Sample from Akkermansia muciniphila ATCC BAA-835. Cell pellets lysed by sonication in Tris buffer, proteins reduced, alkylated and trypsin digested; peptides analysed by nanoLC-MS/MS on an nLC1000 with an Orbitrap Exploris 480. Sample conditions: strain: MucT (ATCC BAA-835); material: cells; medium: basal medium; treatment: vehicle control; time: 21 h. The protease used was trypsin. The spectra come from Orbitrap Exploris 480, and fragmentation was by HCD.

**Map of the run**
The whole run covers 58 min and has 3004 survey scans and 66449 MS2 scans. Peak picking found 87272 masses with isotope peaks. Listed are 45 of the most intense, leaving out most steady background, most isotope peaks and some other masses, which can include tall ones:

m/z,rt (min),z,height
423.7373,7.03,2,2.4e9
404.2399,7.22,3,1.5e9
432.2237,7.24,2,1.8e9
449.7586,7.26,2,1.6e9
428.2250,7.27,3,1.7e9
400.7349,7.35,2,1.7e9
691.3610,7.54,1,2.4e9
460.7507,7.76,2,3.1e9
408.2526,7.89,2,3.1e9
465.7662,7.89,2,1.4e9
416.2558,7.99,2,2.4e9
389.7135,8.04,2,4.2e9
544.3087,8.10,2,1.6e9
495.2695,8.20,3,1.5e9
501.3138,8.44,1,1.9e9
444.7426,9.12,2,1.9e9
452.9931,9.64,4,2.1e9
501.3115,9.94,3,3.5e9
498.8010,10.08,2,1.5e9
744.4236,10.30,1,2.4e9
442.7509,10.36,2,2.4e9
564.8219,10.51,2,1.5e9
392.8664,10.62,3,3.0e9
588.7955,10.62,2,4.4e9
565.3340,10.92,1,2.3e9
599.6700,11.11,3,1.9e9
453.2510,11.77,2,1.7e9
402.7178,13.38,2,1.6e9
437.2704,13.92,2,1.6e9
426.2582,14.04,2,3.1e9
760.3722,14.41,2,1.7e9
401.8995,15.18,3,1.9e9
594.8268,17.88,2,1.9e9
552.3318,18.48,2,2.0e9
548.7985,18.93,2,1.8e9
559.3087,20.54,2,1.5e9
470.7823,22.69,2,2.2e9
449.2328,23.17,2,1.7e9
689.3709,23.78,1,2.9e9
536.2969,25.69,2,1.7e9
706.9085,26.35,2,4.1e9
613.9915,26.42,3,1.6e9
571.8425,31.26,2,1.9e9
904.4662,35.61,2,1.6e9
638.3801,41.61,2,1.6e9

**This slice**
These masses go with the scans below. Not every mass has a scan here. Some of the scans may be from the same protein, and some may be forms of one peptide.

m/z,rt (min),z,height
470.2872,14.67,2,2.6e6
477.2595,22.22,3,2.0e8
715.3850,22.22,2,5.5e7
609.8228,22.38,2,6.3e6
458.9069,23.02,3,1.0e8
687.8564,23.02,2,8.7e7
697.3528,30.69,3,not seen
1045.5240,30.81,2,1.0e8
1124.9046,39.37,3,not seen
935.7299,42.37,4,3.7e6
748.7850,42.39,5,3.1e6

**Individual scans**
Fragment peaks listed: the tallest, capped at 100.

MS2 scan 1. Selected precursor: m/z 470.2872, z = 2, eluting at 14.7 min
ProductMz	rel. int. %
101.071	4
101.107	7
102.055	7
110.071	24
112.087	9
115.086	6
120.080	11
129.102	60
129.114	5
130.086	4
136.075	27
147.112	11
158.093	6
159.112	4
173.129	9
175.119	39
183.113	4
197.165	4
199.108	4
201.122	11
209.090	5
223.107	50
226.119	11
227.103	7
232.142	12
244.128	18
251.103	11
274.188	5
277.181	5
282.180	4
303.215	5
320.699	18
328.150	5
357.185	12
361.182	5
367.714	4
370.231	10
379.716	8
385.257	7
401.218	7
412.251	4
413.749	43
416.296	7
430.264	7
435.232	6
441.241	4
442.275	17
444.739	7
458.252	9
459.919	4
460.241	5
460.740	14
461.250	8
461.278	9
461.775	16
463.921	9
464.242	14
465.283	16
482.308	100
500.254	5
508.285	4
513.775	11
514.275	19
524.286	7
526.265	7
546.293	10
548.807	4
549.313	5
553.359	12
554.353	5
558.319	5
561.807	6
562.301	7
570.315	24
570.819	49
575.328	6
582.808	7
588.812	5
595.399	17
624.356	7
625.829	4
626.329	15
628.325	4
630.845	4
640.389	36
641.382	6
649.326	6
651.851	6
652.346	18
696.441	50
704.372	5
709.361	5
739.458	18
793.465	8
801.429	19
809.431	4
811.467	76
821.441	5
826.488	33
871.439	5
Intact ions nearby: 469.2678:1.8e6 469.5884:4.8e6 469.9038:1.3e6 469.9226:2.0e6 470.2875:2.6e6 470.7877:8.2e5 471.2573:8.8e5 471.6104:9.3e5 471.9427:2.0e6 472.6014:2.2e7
Peak assignments: {"482.308": "y(4)", "811.467": "y(7)", "696.441": "y(6)", "175.119": "y(1)", "244.128": "b(2)", "595.399": "y(5)", "461.775": "precursor-NH3(2+)", "465.283": "y(4)-NH3", "226.119": "b(2)-H2O", "112.087": "imm(R-NH3)", "461.278": "precursor-H2O(2+)", "793.465": "y(7)-H2O", "101.107": "a(1)", "385.257": "y(3)", "227.103": "b(2)-NH3", "158.093": "y(1)-NH3", "129.114": "imm(R)", "328.150": "b(3)-NH3", "441.241": "b(4)-NH3"}
First choice: KDTLPPIR
ID confidence: almost certain
From: Thioredoxin domain (Amuc_1841, B2UN47)

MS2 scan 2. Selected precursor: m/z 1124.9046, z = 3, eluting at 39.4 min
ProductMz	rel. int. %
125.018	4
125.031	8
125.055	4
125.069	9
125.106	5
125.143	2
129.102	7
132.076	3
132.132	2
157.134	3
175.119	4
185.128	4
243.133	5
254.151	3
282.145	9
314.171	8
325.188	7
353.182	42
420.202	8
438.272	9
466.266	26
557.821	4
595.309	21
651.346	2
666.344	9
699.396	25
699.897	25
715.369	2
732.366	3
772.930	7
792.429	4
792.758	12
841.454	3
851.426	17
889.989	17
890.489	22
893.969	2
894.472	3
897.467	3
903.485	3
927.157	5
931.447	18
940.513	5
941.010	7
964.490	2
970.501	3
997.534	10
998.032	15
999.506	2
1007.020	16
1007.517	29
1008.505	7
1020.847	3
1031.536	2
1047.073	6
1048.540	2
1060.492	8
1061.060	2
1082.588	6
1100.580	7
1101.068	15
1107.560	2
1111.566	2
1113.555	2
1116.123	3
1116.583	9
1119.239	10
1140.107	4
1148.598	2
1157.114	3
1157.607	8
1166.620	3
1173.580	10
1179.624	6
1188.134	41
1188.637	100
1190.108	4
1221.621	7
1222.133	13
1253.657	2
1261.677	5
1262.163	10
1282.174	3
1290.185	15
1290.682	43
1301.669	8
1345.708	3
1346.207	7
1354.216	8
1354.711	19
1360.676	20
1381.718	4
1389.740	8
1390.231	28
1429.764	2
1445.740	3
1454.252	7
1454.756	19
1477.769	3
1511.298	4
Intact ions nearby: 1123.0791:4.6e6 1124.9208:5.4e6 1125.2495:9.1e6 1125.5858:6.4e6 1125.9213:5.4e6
Peak assignments: {"1007.517": "y(17)(2+) 13C", "1360.676": "b(12)", "931.447": "y(7)", "1007.020": "y(17)(2+)", "1222.133": "b(22)(2+) 13C", "1173.580": "y(9)", "1119.239": "precursor-NH3(3+)", "1060.492": "y(8)", "420.202": "y(3)", "1157.607": "b(21)(2+) 13C", "1301.669": "y(10)", "314.171": "b(3)", "1100.580": "b(20)(2+)", "1221.621": "b(22)(2+)", "175.119": "y(1)", "185.128": "b(2)", "1157.114": "b(21)(2+)", "903.485": "b(8)", "841.454": "y(14)-H2O(2+)", "894.472": "y(15)(2+) 13C", "157.134": "a(2)", "1148.598": "b(21)-NH3(2+)", "651.346": "y(10)(2+)", "1429.764": "y(11)", "893.969": "y(15)(2+)"}
First choice: ALEYLEIARDADPESQAAKKLEPWIDNMR
ID confidence: highly likely
From: Thioredoxin domain (Amuc_1841, B2UN47)

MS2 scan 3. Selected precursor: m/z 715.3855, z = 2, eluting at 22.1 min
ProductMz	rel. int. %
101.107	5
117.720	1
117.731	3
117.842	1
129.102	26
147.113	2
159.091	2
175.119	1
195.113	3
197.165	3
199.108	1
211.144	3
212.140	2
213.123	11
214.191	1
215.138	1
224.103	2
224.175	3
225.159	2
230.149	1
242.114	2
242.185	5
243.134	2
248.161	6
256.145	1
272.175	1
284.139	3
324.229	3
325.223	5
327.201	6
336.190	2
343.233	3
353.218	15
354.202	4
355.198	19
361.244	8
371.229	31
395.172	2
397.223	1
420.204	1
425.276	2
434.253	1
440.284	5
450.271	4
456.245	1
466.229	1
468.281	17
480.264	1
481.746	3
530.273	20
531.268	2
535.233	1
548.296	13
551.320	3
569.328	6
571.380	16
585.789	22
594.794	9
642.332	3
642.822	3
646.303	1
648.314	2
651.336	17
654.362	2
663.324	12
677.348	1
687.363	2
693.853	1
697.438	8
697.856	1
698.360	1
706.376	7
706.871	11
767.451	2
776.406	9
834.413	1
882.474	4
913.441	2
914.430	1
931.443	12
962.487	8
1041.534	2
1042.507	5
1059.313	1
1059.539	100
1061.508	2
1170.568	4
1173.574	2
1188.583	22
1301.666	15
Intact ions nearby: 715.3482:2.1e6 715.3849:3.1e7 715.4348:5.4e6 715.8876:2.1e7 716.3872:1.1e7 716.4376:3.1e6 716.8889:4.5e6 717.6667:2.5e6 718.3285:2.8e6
Peak assignments: {"1059.539": "y(8)", "371.229": "b(3)", "129.102": "y(1)-H2O", "585.789": "y(9)-H2O(2+)", "1188.583": "y(9)", "530.273": "y(8)(2+)", "651.336": "y(10)(2+)", "468.281": "b(4)", "1301.666": "y(10)", "353.218": "b(3)-H2O", "548.296": "y(4)", "663.324": "y(5)", "706.871": "precursor-NH3(2+)", "776.406": "y(6)", "594.794": "y(9)(2+)", "962.487": "y(7)", "706.376": "precursor-H2O(2+)", "440.284": "a(4)", "242.185": "b(2)", "1042.507": "y(8)-NH3", "101.107": "a(1)", "882.474": "b(7)", "1170.568": "y(9)-H2O", "354.202": "b(3)-NH3", "450.271": "b(4)-H2O", "642.332": "b(10)(2+)", "224.175": "b(2)-H2O", "284.139": "internal PW", "481.746": "y(7)(2+)", "343.233": "a(3)", "642.822": "y(10)-NH3(2+)", "225.159": "b(2)-NH3", "159.091": "imm(W)", "767.451": "b(6)", "1041.534": "y(8)-H2O", "147.113": "y(1)", "654.362": "b(5)", "243.134": "internal LE", "531.268": "y(4)-NH3", "256.145": "internal PW-CO", "434.253": "y(3)", "646.303": "y(5)-NH3", "214.191": "a(2)", "215.138": "internal LE-CO", "397.223": "internal PWI"}
First choice: KLEPWIDNMRK
ID confidence: almost certain
From: Thioredoxin domain (Amuc_1841, B2UN47)

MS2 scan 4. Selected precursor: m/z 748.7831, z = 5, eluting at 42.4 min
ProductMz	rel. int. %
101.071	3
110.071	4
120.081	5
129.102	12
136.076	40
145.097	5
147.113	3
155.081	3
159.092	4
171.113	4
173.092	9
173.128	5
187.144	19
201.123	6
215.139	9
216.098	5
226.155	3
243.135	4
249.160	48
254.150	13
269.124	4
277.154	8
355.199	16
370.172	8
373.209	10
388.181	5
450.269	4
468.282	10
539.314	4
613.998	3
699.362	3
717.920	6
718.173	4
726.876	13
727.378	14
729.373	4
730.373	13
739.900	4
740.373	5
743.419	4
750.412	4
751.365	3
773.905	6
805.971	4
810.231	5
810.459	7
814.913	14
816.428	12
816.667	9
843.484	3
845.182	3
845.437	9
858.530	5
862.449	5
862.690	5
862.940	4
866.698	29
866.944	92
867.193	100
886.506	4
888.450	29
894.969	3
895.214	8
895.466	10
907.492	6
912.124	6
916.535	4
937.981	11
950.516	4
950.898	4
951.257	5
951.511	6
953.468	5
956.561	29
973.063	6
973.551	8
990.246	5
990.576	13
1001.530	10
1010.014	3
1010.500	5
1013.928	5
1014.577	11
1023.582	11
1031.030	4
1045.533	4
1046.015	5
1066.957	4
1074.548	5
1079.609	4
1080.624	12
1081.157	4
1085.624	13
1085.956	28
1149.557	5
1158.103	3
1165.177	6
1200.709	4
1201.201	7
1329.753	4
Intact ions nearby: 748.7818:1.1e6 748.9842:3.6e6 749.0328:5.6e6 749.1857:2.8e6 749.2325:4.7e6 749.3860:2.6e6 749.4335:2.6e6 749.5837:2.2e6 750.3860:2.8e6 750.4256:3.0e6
Peak assignments: {"249.160": "a(2)", "136.076": "imm(Y)", "730.373": "y(7)", "129.102": "y(1)-H2O", "277.154": "b(2)", "201.123": "y(2)-NH3", "145.097": "y(3)(2+)", "953.468": "y(17)(2+)", "1045.533": "y(19)(2+)", "101.071": "imm(Q)", "147.113": "y(1)", "1158.103": "y(21)(2+)", "1010.014": "y(18)(2+)"}
First choice: YISDGYTLERNLPKALEYLEIARDADPESQAAK
ID confidence: highly likely
From: Thioredoxin domain (Amuc_1841, B2UN47)

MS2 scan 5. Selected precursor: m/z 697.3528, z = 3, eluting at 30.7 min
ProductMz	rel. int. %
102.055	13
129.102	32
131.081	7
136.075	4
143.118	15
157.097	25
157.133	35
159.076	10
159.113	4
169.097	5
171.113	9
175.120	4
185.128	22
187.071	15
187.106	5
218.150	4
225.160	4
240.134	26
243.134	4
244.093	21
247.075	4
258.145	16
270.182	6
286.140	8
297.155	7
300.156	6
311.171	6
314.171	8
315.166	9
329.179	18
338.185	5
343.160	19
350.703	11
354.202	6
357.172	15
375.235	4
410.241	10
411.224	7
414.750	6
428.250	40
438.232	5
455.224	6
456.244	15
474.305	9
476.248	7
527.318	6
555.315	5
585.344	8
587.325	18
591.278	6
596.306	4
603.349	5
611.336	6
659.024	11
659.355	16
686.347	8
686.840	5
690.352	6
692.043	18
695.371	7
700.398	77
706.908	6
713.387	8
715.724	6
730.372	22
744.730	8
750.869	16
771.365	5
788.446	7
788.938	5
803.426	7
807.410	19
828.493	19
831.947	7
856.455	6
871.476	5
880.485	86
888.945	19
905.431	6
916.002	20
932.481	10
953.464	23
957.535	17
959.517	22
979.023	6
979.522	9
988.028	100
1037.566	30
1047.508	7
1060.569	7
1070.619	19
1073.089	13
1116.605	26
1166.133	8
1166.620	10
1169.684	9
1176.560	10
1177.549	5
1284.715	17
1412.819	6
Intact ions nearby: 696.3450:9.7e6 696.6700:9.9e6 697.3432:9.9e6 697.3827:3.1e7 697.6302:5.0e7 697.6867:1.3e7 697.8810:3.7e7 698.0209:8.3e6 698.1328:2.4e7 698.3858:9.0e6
Peak assignments: {"157.133": "a(2)", "129.102": "y(1)-H2O", "953.464": "y(17)(2+)", "730.372": "y(7)", "185.128": "b(2)", "888.945": "y(16)(2+)", "807.410": "y(15)(2+)", "750.869": "y(14)(2+)", "102.055": "imm(E)", "314.171": "b(3)", "686.347": "y(13)(2+)", "136.075": "imm(Y)", "218.150": "y(2)"}
First choice: ALEYLEIARDADPESQAAK
ID confidence: highly likely
From: Thioredoxin domain (Amuc_1841, B2UN47)
Probable second peptide in the scan: VGEGIVSAVGSAPSYKDVLEKPEVISR (4+, m/z 697.38): b(2) 157.097, y(1) 175.120, b(3) 286.140, b(4) 343.160, y(3) 375.235, b(5) 456.244, y(4) 474.305, b(6) 555.315, y(5) 603.349, y(6) 700.398, b(8) 713.387, y(7) 828.493, y(8) 957.535, y(9) 1070.619, y(10) 1169.684, y(11) 1284.715, y(12) 1412.819

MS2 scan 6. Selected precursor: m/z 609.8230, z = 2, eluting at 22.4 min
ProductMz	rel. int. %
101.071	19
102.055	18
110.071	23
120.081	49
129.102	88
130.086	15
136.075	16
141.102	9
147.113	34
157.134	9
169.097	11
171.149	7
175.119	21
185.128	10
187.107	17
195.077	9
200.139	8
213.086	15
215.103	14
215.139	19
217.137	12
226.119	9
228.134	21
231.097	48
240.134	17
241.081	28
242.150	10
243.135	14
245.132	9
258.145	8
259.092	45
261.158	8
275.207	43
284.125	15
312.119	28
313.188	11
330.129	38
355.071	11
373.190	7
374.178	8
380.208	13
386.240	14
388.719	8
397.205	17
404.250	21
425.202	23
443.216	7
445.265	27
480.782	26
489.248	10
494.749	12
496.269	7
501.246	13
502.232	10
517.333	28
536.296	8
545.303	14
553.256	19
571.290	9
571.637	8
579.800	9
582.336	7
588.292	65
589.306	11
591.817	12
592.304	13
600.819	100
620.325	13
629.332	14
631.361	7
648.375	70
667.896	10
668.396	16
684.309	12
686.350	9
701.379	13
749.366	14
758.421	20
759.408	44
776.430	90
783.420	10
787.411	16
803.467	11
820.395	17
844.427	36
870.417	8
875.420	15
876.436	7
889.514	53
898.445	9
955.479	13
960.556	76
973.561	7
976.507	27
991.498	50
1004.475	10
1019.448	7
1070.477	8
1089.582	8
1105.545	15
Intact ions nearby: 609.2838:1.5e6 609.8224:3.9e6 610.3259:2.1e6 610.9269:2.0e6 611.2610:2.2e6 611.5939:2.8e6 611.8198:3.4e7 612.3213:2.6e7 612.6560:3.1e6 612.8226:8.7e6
Peak assignments: {"600.819": "precursor-H2O(2+)", "776.430": "y(6)", "129.102": "y(1)-H2O", "960.556": "y(8)", "648.375": "y(5)", "889.514": "y(7)", "231.097": "a(2)", "259.092": "b(2)", "759.408": "y(6)-NH3", "275.207": "y(2)", "330.129": "b(3)", "147.113": "y(1)", "517.333": "y(4)", "312.119": "b(3)-H2O", "241.081": "b(2)-H2O", "445.265": "y(7)(2+)", "480.782": "y(8)(2+)", "425.202": "b(4)-H2O", "404.250": "y(3)", "758.421": "y(6)-H2O", "553.256": "b(5)-H2O", "215.139": "internal LE-CO", "101.071": "imm(Q)", "102.055": "a(1)", "240.134": "internal EK-H2O", "130.086": "y(1)-NH3", "386.240": "y(3)-H2O", "243.135": "internal LE", "545.303": "y(9)(2+)", "380.208": "y(6)-NH3(2+)", "217.137": "internal ML-CO", "684.309": "b(6)-H2O", "313.188": "internal ALQ", "185.128": "internal AL", "242.150": "internal LQ", "502.232": "internal QMLE", "157.134": "internal AL-CO", "245.132": "internal ML", "258.145": "internal EK", "536.296": "y(9)-H2O(2+)", "388.719": "y(6)(2+)", "1089.582": "y(9)", "373.190": "internal LQM", "443.216": "b(4)"}
First choice: EEALQMLEKK
ID confidence: almost certain
From: Thioredoxin domain (Amuc_1841, B2UN47)
Probable second peptide in the scan: INFGGQIQGER (2+, m/z 609.82): y(1) 175.119, b(2) 228.134, b(5) 489.248, y(8) 844.427, y(9) 991.498, y(10) 1105.545

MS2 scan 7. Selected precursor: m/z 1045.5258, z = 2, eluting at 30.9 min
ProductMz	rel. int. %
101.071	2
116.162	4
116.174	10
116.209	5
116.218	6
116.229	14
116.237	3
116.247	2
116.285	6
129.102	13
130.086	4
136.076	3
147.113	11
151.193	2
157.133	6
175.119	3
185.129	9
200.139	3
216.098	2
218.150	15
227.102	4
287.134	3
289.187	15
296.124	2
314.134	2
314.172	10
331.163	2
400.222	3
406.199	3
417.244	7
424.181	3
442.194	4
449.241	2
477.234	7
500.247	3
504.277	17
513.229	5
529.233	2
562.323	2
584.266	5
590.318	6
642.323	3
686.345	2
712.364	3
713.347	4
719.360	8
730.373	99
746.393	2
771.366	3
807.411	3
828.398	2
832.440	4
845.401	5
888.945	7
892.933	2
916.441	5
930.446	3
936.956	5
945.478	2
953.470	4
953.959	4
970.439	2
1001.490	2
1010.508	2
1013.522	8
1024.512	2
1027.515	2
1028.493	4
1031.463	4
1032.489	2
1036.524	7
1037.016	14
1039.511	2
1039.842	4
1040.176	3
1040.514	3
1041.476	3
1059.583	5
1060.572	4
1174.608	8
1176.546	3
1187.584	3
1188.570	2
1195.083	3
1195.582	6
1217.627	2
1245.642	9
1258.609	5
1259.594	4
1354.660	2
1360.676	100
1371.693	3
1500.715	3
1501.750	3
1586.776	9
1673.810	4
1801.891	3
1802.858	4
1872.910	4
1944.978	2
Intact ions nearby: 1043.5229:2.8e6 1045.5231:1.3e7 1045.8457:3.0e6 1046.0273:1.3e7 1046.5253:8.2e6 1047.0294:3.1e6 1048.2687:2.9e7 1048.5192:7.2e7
The same neutral mass as scan 5, in a different charge state and at about the same time. Shared peaks include that scan's b(2), b(3), y(2), y(7), y(13)(2+), y(15)(2+), y(16)(2+) and y(17)(2+).
Peak assignments: {"1360.676": "b(12)", "730.373": "y(7)", "504.277": "y(5)", "218.150": "y(2)", "289.187": "y(3)", "1037.016": "precursor-NH3(2+)", "129.102": "y(1)-H2O", "147.113": "y(1)", "314.172": "b(3)", "185.129": "b(2)", "1245.642": "b(11)", "1586.776": "b(14)", "1174.608": "b(10)", "719.360": "b(6)", "1036.524": "precursor-H2O(2+)", "477.234": "b(4)", "888.945": "y(16)(2+)", "417.244": "y(4)", "157.133": "a(2)", "590.318": "b(5)", "1258.609": "y(12)", "916.441": "y(9)", "584.266": "internal PESQAA", "936.956": "b(17)(2+)", "513.229": "internal PESQA", "845.401": "y(8)", "1059.583": "b(9)", "130.086": "y(1)-NH3", "442.194": "internal PESQ", "1031.463": "y(10)", "713.347": "y(7)-NH3", "227.102": "internal PE", "832.440": "b(7)", "1872.910": "b(17)", "1673.810": "b(15)", "953.470": "y(17)(2+)", "1500.715": "y(14)", "1371.693": "y(13)", "712.364": "y(7)-H2O", "1187.584": "y(11)", "406.199": "internal LEY", "287.134": "internal SQA", "136.076": "imm(Y)", "400.222": "y(4)-NH3", "200.139": "y(2)-H2O", "807.411": "y(15)(2+)", "686.345": "y(13)(2+)", "449.241": "a(4)", "562.323": "a(5)", "314.134": "internal PES", "892.933": "b(16)-NH3(2+)", "101.071": "imm(Q)", "216.098": "internal SQ", "1001.490": "y(18)-NH3(2+)", "1354.660": "y(13)-NH3", "296.124": "internal PES-H2O", "828.398": "b(15)-H2O(2+)"}
First choice: ALEYLEIARDADPESQAAK
ID confidence: almost certain
From: Thioredoxin domain (Amuc_1841, B2UN47)

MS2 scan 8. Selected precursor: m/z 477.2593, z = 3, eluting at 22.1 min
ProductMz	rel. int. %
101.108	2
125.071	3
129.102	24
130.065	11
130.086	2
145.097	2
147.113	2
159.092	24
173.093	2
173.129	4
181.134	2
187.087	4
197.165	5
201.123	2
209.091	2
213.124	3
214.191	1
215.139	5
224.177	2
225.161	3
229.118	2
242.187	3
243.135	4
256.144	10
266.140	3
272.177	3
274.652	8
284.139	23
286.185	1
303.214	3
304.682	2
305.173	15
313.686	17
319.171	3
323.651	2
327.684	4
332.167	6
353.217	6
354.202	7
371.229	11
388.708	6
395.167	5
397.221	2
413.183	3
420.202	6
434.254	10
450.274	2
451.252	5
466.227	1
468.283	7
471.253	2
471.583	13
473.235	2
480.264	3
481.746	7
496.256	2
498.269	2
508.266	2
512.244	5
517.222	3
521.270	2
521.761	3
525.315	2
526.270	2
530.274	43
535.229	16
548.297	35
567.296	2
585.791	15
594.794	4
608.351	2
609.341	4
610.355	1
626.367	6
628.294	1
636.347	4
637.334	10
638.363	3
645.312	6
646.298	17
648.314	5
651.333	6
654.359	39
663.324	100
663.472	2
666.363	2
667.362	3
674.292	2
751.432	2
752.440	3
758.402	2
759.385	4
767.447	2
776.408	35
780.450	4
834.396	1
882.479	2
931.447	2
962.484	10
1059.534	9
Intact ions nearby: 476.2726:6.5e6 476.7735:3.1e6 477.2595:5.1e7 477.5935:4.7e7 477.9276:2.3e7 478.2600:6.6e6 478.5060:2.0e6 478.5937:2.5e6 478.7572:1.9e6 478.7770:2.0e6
Same neutral mass as scan 3, in a different charge state and at about the same time. Shared peaks include that scan's y(5), y(6), y(7), y(7)(2+), y(8), y(8)(2+), y(9)(2+) and y(10)(2+).
Peak assignments: {"663.324": "y(5)", "530.274": "y(8)(2+)", "654.359": "b(5)", "776.408": "y(6)", "548.297": "y(4)", "129.102": "y(1)-H2O", "159.092": "imm(W)", "284.139": "internal PW", "646.298": "y(5)-NH3", "585.791": "y(9)-H2O(2+)", "471.583": "precursor-NH3(3+)", "371.229": "b(3)", "962.484": "y(7)", "256.144": "internal PW-CO", "434.254": "y(3)", "637.334": "b(5)-NH3", "1059.534": "y(8)", "274.652": "y(4)(2+)", "481.746": "y(7)(2+)", "468.283": "b(4)", "354.202": "b(3)-NH3", "332.167": "y(5)(2+)", "645.312": "y(5)-H2O", "626.367": "a(5)", "353.217": "b(3)-H2O", "651.333": "y(10)(2+)", "388.708": "y(6)(2+)", "451.252": "b(4)-NH3", "215.139": "internal LE-CO", "243.135": "internal LE", "594.794": "y(9)(2+)", "759.385": "y(6)-NH3", "636.347": "b(5)-H2O", "327.684": "b(5)(2+)", "242.187": "b(2)", "225.161": "b(2)-NH3", "521.761": "y(8)-NH3(2+)", "303.214": "y(2)", "266.140": "y(4)-NH3(2+)", "413.183": "internal EPW", "319.171": "b(5)-NH3(2+)", "517.222": "internal DNMR", "147.113": "y(1)", "767.447": "b(6)", "526.270": "internal LEPW", "323.651": "y(5)-NH3(2+)", "101.108": "a(1)", "130.086": "y(1)-NH3", "758.402": "y(6)-H2O", "224.177": "b(2)-H2O", "473.235": "y(7)-NH3(2+)", "450.274": "b(4)-H2O", "882.479": "b(7)", "229.118": "internal ID", "397.221": "internal PWI", "471.253": "precursor-H2O(3+)", "521.270": "y(8)-H2O(2+)", "201.123": "internal ID-CO", "214.191": "a(2)", "286.185": "y(2)-NH3"}
First choice: KLEPWIDNMRK
ID confidence: almost certain
From: Thioredoxin domain (Amuc_1841, B2UN47)

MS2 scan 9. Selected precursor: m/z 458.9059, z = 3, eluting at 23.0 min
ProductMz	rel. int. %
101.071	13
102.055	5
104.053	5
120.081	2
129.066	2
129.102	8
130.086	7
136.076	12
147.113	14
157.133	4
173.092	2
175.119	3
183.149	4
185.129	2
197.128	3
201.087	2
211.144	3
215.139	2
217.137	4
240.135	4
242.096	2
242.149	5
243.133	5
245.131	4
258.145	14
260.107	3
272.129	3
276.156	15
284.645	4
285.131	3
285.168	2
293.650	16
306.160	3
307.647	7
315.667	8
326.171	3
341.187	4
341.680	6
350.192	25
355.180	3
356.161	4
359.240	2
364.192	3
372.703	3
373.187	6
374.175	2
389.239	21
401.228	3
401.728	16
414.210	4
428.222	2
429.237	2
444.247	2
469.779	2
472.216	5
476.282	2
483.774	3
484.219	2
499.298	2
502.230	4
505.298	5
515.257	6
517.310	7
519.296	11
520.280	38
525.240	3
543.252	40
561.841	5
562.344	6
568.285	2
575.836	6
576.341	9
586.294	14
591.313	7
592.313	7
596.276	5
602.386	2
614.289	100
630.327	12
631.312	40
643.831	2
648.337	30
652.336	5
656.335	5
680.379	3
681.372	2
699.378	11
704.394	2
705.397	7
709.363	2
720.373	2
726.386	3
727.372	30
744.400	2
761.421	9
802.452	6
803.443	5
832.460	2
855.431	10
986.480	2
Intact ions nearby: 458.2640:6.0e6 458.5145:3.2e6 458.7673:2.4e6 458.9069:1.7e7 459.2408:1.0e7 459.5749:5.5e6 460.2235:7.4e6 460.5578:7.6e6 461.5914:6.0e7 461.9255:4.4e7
Peak assignments: {"614.289": "b(6)", "631.312": "y(5)-NH3", "543.252": "b(5)", "520.280": "y(4)", "648.337": "y(5)", "727.372": "b(7)", "389.239": "y(3)", "276.156": "y(2)", "147.113": "y(1)", "586.294": "a(6)", "258.145": "y(2)-H2O", "101.071": "a(2)", "630.327": "y(5)-H2O", "699.378": "a(7)", "855.431": "b(8)", "761.421": "y(6)", "129.102": "y(1)-H2O", "315.667": "y(5)-H2O(2+)", "307.647": "b(6)(2+)", "130.086": "y(1)-NH3", "515.257": "a(5)", "373.187": "internal LQM", "652.336": "y(11)(2+)", "243.133": "internal LE", "104.053": "imm(M)", "596.276": "b(6)-H2O", "242.149": "internal LQ", "102.055": "imm(E)", "472.216": "internal GREE", "414.210": "b(4)", "356.161": "internal MLE-H2O", "217.137": "internal ML-CO", "245.131": "internal ML", "157.133": "internal AL-CO", "502.230": "internal QMLE", "372.703": "y(6)-NH3(2+)", "364.192": "b(7)(2+)", "260.107": "internal QM", "525.240": "b(5)-H2O", "272.129": "b(5)(2+)", "428.222": "b(8)(2+)", "173.092": "internal EA-CO", "215.139": "internal LE-CO", "986.480": "b(9)", "744.400": "y(6)-NH3", "285.168": "b(3)", "374.175": "internal MLE", "185.129": "internal AL", "709.363": "b(7)-H2O", "201.087": "internal EA", "832.460": "y(7)", "129.066": "b(2)"}
First choice: AGREEALQMLEK
ID confidence: almost certain
From: Thioredoxin domain (Amuc_1841, B2UN47)

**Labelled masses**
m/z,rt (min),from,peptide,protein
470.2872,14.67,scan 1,KDTLPPIR,Thioredoxin domain (B2UN47)
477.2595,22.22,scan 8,KLEPWIDNMRK,Thioredoxin domain (B2UN47)
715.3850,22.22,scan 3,KLEPWIDNMRK,Thioredoxin domain (B2UN47)
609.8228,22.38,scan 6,EEALQMLEKK,Thioredoxin domain (B2UN47)
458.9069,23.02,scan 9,AGREEALQMLEK,Thioredoxin domain (B2UN47)
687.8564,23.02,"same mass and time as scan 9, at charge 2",AGREEALQMLEK,Thioredoxin domain (B2UN47)
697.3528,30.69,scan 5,ALEYLEIARDADPESQAAK,Thioredoxin domain (B2UN47)
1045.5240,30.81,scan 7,ALEYLEIARDADPESQAAK,Thioredoxin domain (B2UN47)
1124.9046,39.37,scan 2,ALEYLEIARDADPESQAAKKLEPWIDNMR,Thioredoxin domain (B2UN47)
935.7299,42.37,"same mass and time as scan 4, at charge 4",YISDGYTLERNLPKALEYLEIARDADPESQAAK,Thioredoxin domain (B2UN47)
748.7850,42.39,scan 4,YISDGYTLERNLPKALEYLEIARDADPESQAAK,Thioredoxin domain (B2UN47)

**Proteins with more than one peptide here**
- Scans 1, 2, 3, 4, 5, 6, 7, 8 and 9: 7 peptides of Thioredoxin domain (Amuc_1841, B2UN47). These scans cover residues 240-259 and 265-308 of its 314 residues.